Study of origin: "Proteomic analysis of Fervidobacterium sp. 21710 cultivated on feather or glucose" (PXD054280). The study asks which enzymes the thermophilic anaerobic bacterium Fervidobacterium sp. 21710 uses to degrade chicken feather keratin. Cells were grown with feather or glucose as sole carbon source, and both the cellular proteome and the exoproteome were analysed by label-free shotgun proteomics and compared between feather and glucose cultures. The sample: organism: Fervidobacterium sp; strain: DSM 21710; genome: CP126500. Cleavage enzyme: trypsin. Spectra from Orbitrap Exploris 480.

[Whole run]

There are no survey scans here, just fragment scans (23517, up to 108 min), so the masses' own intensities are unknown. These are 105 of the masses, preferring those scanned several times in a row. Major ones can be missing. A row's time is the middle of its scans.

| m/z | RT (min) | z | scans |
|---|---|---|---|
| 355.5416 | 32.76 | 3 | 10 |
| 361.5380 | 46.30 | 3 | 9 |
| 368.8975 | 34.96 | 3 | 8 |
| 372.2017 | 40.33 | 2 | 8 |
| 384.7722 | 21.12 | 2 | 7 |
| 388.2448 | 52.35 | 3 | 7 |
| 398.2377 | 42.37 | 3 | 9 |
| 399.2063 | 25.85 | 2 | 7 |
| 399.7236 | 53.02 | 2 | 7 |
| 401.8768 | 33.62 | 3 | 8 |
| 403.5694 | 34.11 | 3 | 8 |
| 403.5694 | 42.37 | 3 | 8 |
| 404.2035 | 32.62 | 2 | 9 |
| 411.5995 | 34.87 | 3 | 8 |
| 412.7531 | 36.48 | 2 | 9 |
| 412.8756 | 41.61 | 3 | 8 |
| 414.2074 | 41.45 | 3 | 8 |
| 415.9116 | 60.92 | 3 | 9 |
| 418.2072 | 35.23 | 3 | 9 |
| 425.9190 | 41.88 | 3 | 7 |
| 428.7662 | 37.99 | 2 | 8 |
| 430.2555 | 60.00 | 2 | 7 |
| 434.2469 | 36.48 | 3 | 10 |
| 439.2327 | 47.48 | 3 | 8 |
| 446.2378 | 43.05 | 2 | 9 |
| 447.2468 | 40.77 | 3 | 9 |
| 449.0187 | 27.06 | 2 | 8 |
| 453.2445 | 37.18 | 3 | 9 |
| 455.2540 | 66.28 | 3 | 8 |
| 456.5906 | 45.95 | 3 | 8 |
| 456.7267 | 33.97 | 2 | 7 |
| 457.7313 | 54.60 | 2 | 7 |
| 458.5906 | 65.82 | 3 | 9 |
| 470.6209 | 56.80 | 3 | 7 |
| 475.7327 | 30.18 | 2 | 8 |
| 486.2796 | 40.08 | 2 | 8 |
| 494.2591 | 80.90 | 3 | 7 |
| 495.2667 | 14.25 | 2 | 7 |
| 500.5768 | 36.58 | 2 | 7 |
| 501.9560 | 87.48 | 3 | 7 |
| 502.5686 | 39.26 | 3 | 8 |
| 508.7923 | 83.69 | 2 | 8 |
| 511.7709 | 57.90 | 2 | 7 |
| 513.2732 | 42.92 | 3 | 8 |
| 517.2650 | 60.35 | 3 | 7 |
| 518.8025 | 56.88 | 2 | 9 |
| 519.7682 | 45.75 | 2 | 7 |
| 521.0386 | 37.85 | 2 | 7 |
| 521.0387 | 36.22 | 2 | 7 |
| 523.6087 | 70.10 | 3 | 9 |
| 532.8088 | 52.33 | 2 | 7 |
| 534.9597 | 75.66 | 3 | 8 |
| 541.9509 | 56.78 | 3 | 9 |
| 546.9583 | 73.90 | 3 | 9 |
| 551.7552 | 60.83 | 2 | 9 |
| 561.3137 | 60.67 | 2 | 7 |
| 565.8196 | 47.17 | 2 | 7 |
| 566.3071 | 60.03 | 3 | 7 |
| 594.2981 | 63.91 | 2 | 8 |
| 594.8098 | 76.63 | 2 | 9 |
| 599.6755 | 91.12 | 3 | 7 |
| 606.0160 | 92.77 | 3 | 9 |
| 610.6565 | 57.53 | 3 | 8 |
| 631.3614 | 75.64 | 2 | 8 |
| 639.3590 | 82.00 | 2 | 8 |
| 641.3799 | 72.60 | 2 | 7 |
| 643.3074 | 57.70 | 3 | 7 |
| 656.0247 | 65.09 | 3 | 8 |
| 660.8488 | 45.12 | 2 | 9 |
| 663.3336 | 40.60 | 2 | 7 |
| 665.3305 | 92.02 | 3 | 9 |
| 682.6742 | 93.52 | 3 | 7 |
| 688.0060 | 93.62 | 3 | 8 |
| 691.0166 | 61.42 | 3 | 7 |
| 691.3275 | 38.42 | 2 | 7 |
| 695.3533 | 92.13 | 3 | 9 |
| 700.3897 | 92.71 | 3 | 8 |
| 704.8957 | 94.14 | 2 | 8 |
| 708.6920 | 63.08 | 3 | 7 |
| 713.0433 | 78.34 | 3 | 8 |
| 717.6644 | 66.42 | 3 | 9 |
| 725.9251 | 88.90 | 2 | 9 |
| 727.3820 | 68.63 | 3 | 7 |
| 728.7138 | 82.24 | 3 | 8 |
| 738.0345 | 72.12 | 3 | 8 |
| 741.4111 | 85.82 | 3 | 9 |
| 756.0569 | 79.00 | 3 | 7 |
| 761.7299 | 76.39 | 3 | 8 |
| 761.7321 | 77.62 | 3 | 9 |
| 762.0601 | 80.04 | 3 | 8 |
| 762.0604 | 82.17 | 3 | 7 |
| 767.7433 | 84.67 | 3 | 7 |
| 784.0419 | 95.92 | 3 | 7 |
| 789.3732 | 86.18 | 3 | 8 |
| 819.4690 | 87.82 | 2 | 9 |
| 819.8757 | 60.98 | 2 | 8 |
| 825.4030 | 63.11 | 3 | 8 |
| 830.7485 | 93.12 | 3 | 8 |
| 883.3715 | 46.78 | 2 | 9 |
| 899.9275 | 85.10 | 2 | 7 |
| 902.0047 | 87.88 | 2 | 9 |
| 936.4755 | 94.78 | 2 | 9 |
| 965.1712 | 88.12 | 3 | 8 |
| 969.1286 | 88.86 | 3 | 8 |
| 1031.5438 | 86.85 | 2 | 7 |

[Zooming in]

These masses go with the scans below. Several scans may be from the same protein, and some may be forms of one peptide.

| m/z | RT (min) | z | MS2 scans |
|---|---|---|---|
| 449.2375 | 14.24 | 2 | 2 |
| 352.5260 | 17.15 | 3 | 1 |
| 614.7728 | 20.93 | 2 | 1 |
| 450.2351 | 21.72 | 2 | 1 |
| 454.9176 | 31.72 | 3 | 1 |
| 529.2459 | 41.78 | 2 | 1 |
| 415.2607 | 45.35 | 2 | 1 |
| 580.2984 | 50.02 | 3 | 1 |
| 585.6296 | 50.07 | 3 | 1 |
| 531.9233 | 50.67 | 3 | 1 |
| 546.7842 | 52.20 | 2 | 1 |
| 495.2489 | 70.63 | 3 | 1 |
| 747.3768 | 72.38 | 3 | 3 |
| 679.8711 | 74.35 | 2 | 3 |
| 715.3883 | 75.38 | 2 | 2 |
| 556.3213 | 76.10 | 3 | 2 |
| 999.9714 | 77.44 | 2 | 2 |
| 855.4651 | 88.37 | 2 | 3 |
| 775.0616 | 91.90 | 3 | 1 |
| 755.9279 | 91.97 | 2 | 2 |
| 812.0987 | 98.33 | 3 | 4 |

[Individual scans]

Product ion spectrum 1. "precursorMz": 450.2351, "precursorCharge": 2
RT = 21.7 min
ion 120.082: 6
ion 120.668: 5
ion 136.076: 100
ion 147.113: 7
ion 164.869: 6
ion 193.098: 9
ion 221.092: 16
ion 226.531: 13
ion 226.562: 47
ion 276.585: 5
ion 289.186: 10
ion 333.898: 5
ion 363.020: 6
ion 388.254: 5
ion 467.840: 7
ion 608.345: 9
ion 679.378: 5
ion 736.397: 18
Peak assignments:
- 136.08: Imm-Y
- 736.40: y8
- 221.09: b2
- 289.19: y3
- 608.35: y6
- 193.10: a2
- 147.11: y1
- 388.25: y4
- 679.38: y7
Putative peptide: YGAGYVAAK [99%]
From: GTPase (ENT72_05775, A0A172T1P6, Fervidobacterium pennivorans)

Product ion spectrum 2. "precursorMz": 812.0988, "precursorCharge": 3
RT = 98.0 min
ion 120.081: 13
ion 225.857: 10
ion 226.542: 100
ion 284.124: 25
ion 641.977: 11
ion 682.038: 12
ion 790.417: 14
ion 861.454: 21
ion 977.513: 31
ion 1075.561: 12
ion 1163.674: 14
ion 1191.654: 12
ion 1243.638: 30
Peak assignments:
- 977.51: b9
- 1243.64: y12
- 284.12: int(PAD)
- 861.45: y8
- 790.42: y7
- 120.08: Imm-F
- 1191.65: b11
- 1075.56: y10
Putative peptide: ARPFLFSTGLTPADVAAC(+57.02)LEAVK [60%]
From: 8-amino-7-ketopelargonate synthase (JM64_05520, A0A172T3R1, Fervidobacterium pennivorans), if the peptide is right

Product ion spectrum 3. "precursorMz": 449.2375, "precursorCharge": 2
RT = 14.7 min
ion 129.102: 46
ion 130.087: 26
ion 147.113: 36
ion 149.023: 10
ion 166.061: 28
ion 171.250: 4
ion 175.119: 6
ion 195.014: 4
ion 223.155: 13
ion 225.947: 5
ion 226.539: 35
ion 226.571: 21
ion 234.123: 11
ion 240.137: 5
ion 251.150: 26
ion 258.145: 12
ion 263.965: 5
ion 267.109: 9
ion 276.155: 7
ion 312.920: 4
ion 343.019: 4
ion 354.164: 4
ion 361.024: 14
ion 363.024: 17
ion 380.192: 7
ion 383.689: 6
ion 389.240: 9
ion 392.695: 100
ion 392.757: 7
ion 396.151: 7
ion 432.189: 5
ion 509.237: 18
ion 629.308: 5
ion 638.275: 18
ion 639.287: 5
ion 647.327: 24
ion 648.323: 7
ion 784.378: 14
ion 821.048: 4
Peak assignments:
- 392.70: y6^2+
- 129.10: y1-H2O
- 147.11: y1
- 130.09: y1-NH3
- 251.15: b2
- 647.33: y5
- 509.24: b4
- 784.38: y6
- 223.16: a2
- 258.15: y2-H2O
- 389.24: y3
- 267.11: int(HE)
- 396.15: int(HEE)
- 276.16: y2
- 380.19: b3
- 383.69: y6-H2O^2+
- 629.31: y5-H2O
Putative peptide: IHEELEK [99%]
From: 8-amino-7-ketopelargonate synthase (JM64_05520, A0A172T3R1, Fervidobacterium pennivorans)

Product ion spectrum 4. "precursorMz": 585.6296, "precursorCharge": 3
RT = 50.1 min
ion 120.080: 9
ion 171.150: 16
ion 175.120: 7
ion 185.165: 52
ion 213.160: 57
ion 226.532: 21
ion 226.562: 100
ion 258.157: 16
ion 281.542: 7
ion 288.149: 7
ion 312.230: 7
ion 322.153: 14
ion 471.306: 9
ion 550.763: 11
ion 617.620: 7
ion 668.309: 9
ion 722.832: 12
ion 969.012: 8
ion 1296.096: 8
Peak assignments:
- 213.16: b2
- 185.17: a2
- 258.16: y2-CH4SO
- 322.15: y2
- 550.76: y10^2+
- 668.31: y6-CH4SO
- 312.23: b3
- 175.12: y1
Putative peptide: VLVVEDGPTLTHGDM(+15.99)R [90%]
From: GTPase (ENT72_05775, A0A172T1P6, Fervidobacterium pennivorans)

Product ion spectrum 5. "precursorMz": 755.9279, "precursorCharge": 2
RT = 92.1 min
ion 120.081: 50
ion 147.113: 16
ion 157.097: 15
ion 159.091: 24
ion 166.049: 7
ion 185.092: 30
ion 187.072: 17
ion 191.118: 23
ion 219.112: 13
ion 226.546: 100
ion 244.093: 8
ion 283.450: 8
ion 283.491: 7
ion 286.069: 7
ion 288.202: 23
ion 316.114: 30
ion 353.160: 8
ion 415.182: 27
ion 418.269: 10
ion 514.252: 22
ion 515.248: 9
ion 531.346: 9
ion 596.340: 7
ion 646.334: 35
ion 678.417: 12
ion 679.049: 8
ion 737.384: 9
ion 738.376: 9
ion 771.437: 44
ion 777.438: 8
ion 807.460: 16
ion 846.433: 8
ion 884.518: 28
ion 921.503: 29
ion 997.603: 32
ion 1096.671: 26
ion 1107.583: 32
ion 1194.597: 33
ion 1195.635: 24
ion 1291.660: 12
Peak assignments:
- 771.44: y7
- 997.60: y9
- 316.11: b3
- 884.52: y8
- 415.18: b4
- 1096.67: y10
- 288.20: y2
- 514.25: b5
- 187.07: b2
- 596.34: y5-NH3
Putative peptide: DAEVVIIGTPIDLR [99%]
From: GTPase (ENT72_05775, A0A172T1P6, Fervidobacterium pennivorans)

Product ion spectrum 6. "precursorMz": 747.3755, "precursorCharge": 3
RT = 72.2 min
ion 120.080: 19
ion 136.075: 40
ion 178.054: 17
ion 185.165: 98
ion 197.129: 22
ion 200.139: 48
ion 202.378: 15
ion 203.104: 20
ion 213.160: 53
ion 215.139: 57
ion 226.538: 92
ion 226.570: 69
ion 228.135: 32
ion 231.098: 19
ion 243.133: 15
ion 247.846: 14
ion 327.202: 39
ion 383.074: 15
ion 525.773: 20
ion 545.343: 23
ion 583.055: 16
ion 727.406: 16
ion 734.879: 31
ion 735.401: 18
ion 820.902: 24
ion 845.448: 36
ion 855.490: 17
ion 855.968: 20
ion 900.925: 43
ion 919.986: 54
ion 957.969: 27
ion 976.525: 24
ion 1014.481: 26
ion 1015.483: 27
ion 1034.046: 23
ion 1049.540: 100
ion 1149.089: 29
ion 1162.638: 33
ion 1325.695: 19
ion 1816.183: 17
Peak assignments:
- 1049.54: y9
- 185.17: a2
- 213.16: b2
- 200.14: y3-NH3^2+
- 900.93: y15^2+
- 136.08: Imm-Y
- 327.20: b3
- 845.45: y7
- 1162.64: y10
- 228.14: int(LN)
- 1014.48: y17^2+
- 820.90: y14^2+
- 545.34: y4
- 120.08: Imm-F
- 1325.70: y11
Putative peptide: VLNLC(+57.02)SNNYLGFANDERLK [99%]
From: 8-amino-7-ketopelargonate synthase (JM64_05520, A0A172T3R1, Fervidobacterium pennivorans)

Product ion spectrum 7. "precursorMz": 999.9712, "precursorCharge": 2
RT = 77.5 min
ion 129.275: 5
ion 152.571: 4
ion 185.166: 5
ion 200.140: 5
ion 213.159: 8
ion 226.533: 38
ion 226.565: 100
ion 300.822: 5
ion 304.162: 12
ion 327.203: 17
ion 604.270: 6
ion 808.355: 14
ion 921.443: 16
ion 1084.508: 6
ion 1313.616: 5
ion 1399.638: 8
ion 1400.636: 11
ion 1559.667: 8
Relative to scan 6, the neutral mass is about 241.18 Da lighter. Shared peaks include scan 6's b2 and b3. Shifted by that mass: that scan's y4 to 304.16 (y2 here), y7 to 604.27 (y5 here), y9 to 808.36 (y7 here), y10 to 921.44 (y8 here), y11 to 1084.51 (y9 here).
Peak assignments:
- 327.20: b3
- 921.44: y8
- 808.36: y7
- 304.16: y2
- 1400.64: y12 iso1
- 213.16: b2
- 1559.67: y13
- 1399.64: y12
- 604.27: y5
- 1084.51: y9
- 185.17: a2
Putative peptide: VLNLC(+57.02)SNNYLGFANDER [99%]
From: 8-amino-7-ketopelargonate synthase (JM64_05520, A0A172T3R1, Fervidobacterium pennivorans)

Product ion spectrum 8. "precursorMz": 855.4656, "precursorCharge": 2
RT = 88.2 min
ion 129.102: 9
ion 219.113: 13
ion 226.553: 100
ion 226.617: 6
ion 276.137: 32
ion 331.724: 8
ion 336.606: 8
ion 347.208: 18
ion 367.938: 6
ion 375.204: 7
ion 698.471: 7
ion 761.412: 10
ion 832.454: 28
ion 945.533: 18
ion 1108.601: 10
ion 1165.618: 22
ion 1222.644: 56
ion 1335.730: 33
Peak assignments:
- 1222.64: y12
- 1335.73: y13
- 276.14: b3
- 832.45: y8
- 1165.62: y11
- 945.53: y9
- 347.21: a4
- 219.11: b2
- 761.41: y7
- 1108.60: y10
- 375.20: b4
Putative peptide: AFGVLGGYIAGSETLVR [99%]
From: 8-amino-7-ketopelargonate synthase (JM64_05520, A0A172T3R1, Fervidobacterium pennivorans)

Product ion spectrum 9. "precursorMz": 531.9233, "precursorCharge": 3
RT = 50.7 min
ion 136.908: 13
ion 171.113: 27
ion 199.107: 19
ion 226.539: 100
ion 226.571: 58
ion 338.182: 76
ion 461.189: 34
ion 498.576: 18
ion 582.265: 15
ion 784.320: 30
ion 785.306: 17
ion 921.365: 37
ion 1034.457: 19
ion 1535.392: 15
Peak assignments:
- 338.18: y2
- 921.37: y7
- 461.19: y7^2+
- 784.32: y6
- 171.11: a2
- 199.11: b2
- 1034.46: y8
- 582.27: y9-H2O^2+
Putative peptide: TPTLFIHSDEDYR [90%]
From: S9 family peptidase (ENT78_09960, A0A7V4KER9, Fervidobacterium pennivorans)

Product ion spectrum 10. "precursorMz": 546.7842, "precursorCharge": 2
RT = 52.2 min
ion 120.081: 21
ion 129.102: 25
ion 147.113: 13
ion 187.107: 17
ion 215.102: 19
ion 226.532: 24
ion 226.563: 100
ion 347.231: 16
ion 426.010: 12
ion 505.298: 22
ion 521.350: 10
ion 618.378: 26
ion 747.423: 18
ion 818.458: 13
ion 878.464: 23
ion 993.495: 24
Peak assignments:
- 618.38: y6
- 129.10: y1-H2O
- 993.50: y9
- 878.46: y8
- 505.30: y5
- 215.10: b2
- 747.42: y7
- 187.11: a2
- 347.23: y3
- 147.11: y1
Putative peptide: VDMEIGTLSK [99%]
From: 8-amino-7-ketopelargonate synthase (JM64_05520, A0A172T3R1, Fervidobacterium pennivorans)

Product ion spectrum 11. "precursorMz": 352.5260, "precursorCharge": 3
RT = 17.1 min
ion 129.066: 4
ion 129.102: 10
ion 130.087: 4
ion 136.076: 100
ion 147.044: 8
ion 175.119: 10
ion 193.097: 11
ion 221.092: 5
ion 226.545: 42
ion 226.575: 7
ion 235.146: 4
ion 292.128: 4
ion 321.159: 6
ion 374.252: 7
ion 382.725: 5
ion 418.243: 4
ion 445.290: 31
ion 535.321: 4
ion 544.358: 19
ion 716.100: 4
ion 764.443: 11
Compared with scan 1, this peptide measures about 156.10 Da heavier. Shared peaks include scan 1's b2. Shifted by that mass: scan 1's y3 to 445.29 (y4 here), y4 to 544.36 (y5 here), y6 to 764.44 (y7 here).
Peak assignments:
- 136.08: Imm-Y
- 445.29: y4
- 544.36: y5
- 764.44: y7
- 193.10: a2
- 175.12: y1
- 374.25: y3
- 221.09: b2
- 382.73: y7^2+
- 129.07: int(GA)
- 292.13: b3
- 418.24: y8^2+
Putative peptide: YGAGYVAAKR [99%]
From: GTPase (ENT72_05775, A0A172T1P6, Fervidobacterium pennivorans)

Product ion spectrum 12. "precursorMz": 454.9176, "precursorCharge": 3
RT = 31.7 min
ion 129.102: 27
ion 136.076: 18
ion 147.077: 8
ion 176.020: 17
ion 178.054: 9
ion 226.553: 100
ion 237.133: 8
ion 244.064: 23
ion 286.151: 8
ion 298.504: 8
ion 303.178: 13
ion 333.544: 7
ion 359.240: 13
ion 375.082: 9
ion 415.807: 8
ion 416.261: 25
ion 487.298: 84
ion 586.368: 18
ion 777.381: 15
Peak assignments: -
Putative peptide: no confident match

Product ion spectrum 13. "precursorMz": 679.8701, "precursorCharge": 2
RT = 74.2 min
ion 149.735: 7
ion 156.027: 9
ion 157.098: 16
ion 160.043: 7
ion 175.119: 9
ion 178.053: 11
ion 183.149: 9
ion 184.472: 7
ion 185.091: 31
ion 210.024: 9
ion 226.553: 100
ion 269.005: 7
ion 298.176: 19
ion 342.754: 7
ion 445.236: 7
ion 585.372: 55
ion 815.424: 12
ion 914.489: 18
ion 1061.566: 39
Peak assignments:
- 585.37: y5
- 1061.57: y9
- 185.09: b2
- 298.18: b3
- 914.49: y8
- 157.10: a2
- 815.42: y7
- 175.12: y1
- 445.24: b4
Putative peptide: SPIFVDDPSLIR [99%]
From: GTPase (ENT72_05775, A0A172T1P6, Fervidobacterium pennivorans)

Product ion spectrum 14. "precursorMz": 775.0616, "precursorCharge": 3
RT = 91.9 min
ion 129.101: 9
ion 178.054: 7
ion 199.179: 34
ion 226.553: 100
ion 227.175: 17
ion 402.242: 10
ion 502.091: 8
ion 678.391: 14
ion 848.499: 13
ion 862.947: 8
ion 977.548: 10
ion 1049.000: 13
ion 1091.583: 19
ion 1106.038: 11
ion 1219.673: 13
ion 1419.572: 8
Peak assignments:
- 199.18: a2
- 1091.58: y9
- 227.18: b2
- 678.39: y5
- 1049.00: y17^2+
- 1219.67: y10
- 848.50: y7
- 402.24: y3
- 977.55: y8
Putative peptide: ILEDEMEMLKNEGLYINIR [90%]
From: 8-amino-7-ketopelargonate synthase (JM64_05520, A0A172T3R1, Fervidobacterium pennivorans)

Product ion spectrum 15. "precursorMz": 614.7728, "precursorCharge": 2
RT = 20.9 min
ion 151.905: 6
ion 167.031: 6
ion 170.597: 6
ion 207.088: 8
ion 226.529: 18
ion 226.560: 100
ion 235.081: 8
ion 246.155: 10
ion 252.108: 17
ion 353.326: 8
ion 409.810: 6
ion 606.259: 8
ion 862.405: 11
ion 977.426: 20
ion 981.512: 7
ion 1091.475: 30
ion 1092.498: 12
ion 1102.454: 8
Peak assignments:
- 1091.48: y9
- 977.43: y8
- 252.11: b2
- 862.41: y7
- 246.16: y2
- 606.26: p-NH3^2+
- 235.08: b2-NH3
Putative peptide: HNDMNELEAR [90%]
From: 8-amino-7-ketopelargonate synthase (JM64_05520, A0A172T3R1, Fervidobacterium pennivorans)

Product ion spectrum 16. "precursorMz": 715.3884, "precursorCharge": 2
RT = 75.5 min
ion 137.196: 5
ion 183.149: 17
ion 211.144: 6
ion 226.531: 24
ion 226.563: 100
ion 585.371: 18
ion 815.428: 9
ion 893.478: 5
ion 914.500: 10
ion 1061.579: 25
Relative to scan 13, the neutral mass is about 71.04 Da heavier. Recurring here: scan 13's y5, y7, y8 and y9.
Peak assignments:
- 1061.58: y9
- 585.37: y5
- 914.50: y8
- 815.43: y7
Putative peptide: ASPIFVDDPSLIR [90%]
From: GTPase (ENT72_05775, A0A172T1P6, Fervidobacterium pennivorans)

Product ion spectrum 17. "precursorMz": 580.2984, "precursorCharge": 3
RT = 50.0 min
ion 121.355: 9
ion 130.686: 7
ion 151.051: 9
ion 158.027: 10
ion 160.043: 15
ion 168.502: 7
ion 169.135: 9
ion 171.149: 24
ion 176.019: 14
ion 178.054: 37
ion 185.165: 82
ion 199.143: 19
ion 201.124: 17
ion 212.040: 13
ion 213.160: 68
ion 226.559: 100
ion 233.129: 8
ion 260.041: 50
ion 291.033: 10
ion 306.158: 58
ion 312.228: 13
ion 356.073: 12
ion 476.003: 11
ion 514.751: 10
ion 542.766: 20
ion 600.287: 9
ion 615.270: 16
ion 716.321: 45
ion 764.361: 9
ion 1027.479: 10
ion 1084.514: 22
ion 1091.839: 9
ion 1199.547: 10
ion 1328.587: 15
Relative to scan 4, this peptide measures about 15.99 Da lighter. The peaks in common include scan 4's b2 and b3. Shifted by that mass, divided by the ion's charge: scan 4's y2 to 306.16, y10^2+ to 542.77.
Peak assignments:
- 185.17: a2
- 213.16: b2
- 306.16: y2
- 716.32: y6
- 171.15: int(VV-CO)
- 1084.51: y10
- 542.77: y10^2+
- 199.14: int(VV)
- 615.27: y5
- 1328.59: y12
- 312.23: b3
- 1027.48: y9
- 1199.55: y11
- 600.29: y11^2+
Putative peptide: VLVVEDGPTLTHGDMR [99%]
From: GTPase (ENT72_05775, A0A172T1P6, Fervidobacterium pennivorans)

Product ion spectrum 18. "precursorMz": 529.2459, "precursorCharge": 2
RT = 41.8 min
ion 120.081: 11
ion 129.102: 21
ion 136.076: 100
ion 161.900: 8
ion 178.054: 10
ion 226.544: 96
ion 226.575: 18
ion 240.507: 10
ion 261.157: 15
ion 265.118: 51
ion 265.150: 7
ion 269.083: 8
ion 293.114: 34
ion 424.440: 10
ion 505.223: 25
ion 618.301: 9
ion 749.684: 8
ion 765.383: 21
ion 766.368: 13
Peak assignments:
- 136.08: Imm-Y
- 265.12: a2
- 293.11: b2
- 505.22: y4
- 129.10: y1-H2O
- 765.38: y6
- 261.16: y2
- 120.08: Imm-F
- 618.30: y5
Putative peptide: YEFIDENK [99%]
From: S9 family peptidase (ENT78_09960, A0A7V4KER9, Fervidobacterium pennivorans)

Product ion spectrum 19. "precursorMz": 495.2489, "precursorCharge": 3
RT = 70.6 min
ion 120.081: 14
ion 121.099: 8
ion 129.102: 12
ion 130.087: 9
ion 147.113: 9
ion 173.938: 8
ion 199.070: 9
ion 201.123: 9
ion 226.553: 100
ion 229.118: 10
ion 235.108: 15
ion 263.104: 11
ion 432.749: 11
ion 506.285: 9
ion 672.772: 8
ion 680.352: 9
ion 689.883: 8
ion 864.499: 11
Peak assignments:
- 120.08: Imm-F
- 129.10: y1-H2O
- 864.50: y7
- 432.75: y7^2+
- 680.35: y5
- 130.09: y1-NH3
- 506.29: y8^2+
- 147.11: y1
Putative peptide: EDLDFALEKFEK [90%]
From: 8-amino-7-ketopelargonate synthase (JM64_05520, A0A172T3R1, Fervidobacterium pennivorans)

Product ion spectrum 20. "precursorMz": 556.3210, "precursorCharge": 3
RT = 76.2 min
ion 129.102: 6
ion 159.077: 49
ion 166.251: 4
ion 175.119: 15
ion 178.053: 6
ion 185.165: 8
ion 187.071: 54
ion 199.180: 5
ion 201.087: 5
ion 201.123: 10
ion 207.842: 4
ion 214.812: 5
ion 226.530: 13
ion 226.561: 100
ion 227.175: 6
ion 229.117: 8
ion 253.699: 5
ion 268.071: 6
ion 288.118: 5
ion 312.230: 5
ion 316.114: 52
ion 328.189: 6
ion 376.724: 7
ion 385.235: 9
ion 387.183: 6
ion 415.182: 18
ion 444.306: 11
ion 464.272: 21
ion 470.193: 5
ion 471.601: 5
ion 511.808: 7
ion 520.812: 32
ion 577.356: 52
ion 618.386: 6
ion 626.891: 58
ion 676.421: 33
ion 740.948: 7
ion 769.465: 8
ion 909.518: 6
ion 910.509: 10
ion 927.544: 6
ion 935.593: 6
Against scan 5, the neutral mass is about 156.10 Da heavier. Recurring here: scan 5's b2, b3 and b4. Shifted by that mass: scan 5's y2 to 444.31 (y3 here), y7 to 927.54 (y8 here).
Peak assignments:
- 626.89: y11^2+
- 187.07: b2
- 577.36: y10^2+
- 316.11: b3
- 159.08: a2
- 676.42: y12^2+
- 520.81: y9^2+
- 464.27: y8^2+
- 415.18: b4
- 175.12: y1
- 444.31: y3
- 201.12: int(EV-CO)
- 910.51: y8-NH3
- 385.24: y6^2+
- 769.47: y6
- 229.12: int(EV)
- 740.95: y13^2+
- 376.72: y6-NH3^2+
- 511.81: y9-H2O^2+
- 618.39: y11-NH3^2+
- 227.18: int(II)
- 328.19: int(EVV)
- 927.54: y8
- 909.52: y8-H2O
- 201.09: int(AE)
- 199.18: int(II-CO)
- 288.12: a3
- 312.23: int(VVI)
Putative peptide: DAEVVIIGTPIDLRR [99%]
From: GTPase (ENT72_05775, A0A172T1P6, Fervidobacterium pennivorans)

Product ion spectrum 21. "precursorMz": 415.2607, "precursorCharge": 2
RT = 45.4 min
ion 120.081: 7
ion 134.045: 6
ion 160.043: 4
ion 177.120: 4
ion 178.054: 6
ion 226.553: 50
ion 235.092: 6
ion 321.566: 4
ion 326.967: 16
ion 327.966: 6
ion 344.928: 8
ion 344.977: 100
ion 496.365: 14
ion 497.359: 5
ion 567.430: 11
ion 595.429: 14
Peak assignments:
- 496.37: b4
- 595.43: b5
- 235.09: y2
- 134.05: y1
Putative peptide: RILIVTD [95%]
From: 8-amino-7-ketopelargonate synthase (JM64_05520, A0A172T3R1, Fervidobacterium pennivorans)

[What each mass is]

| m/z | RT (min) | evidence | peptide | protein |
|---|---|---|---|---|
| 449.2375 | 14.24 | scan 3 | IHEELEK | 8-amino-7-ketopelargonate synthase (A0A172T3R1) |
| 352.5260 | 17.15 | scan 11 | YGAGYVAAKR | GTPase (A0A172T1P6) |
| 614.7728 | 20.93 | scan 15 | HNDMNELEAR | 8-amino-7-ketopelargonate synthase (A0A172T3R1) |
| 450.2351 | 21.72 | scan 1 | YGAGYVAAK | GTPase (A0A172T1P6) |
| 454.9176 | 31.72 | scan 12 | unlabelled | - |
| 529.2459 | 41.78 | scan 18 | YEFIDENK | S9 family peptidase (A0A7V4KER9) |
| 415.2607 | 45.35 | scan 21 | RILIVTD | 8-amino-7-ketopelargonate synthase (A0A172T3R1) |
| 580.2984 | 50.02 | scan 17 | VLVVEDGPTLTHGDMR | GTPase (A0A172T1P6) |
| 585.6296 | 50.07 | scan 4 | VLVVEDGPTLTHGDM(+15.99)R | GTPase (A0A172T1P6) |
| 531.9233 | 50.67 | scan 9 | TPTLFIHSDEDYR | S9 family peptidase (A0A7V4KER9) |
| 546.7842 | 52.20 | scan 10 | VDMEIGTLSK | 8-amino-7-ketopelargonate synthase (A0A172T3R1) |
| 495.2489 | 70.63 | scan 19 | EDLDFALEKFEK | 8-amino-7-ketopelargonate synthase (A0A172T3R1) |
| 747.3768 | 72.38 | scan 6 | VLNLC(+57.02)SNNYLGFANDERLK | 8-amino-7-ketopelargonate synthase (A0A172T3R1) |
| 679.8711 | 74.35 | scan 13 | SPIFVDDPSLIR | GTPase (A0A172T1P6) |
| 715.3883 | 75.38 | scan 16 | ASPIFVDDPSLIR | GTPase (A0A172T1P6) |
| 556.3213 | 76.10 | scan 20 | DAEVVIIGTPIDLRR | GTPase (A0A172T1P6) |
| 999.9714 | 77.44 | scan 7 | VLNLC(+57.02)SNNYLGFANDER | 8-amino-7-ketopelargonate synthase (A0A172T3R1) |
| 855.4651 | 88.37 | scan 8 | AFGVLGGYIAGSETLVR | 8-amino-7-ketopelargonate synthase (A0A172T3R1) |
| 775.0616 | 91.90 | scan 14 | ILEDEMEMLKNEGLYINIR | 8-amino-7-ketopelargonate synthase (A0A172T3R1) |
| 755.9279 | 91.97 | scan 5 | DAEVVIIGTPIDLR | GTPase (A0A172T1P6) |
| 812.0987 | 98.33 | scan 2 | ARPFLFSTGLTPADVAAC(+57.02)LEAVK (uncertain) | 8-amino-7-ketopelargonate synthase (A0A172T3R1), if the peptide is right |

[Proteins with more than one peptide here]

- Scans 1, 4, 5, 11, 13, 16, 17 and 20: 7 peptides of GTPase (ENT72_05775, A0A172T1P6, Fervidobacterium pennivorans). These scans cover residues 302-314, 318-343 and 395-409 of its 447 residues.
- Scans 3, 6, 7, 8, 10, 14, 15, 19 and 21: 9 peptides of 8-amino-7-ketopelargonate synthase (JM64_05520, A0A172T3R1, Fervidobacterium pennivorans). These scans cover residues 6-24, 41-59, 85-91, 153-162, 174-180, 234-260 and 376-387 of its 395 residues. Scan 2 may belong here too.
- Scans 9 and 18: 2 peptides of S9 family peptidase (ENT78_09960, A0A7V4KER9, Fervidobacterium pennivorans). These scans cover residues 29-36 and 114-126 of its 186 residues.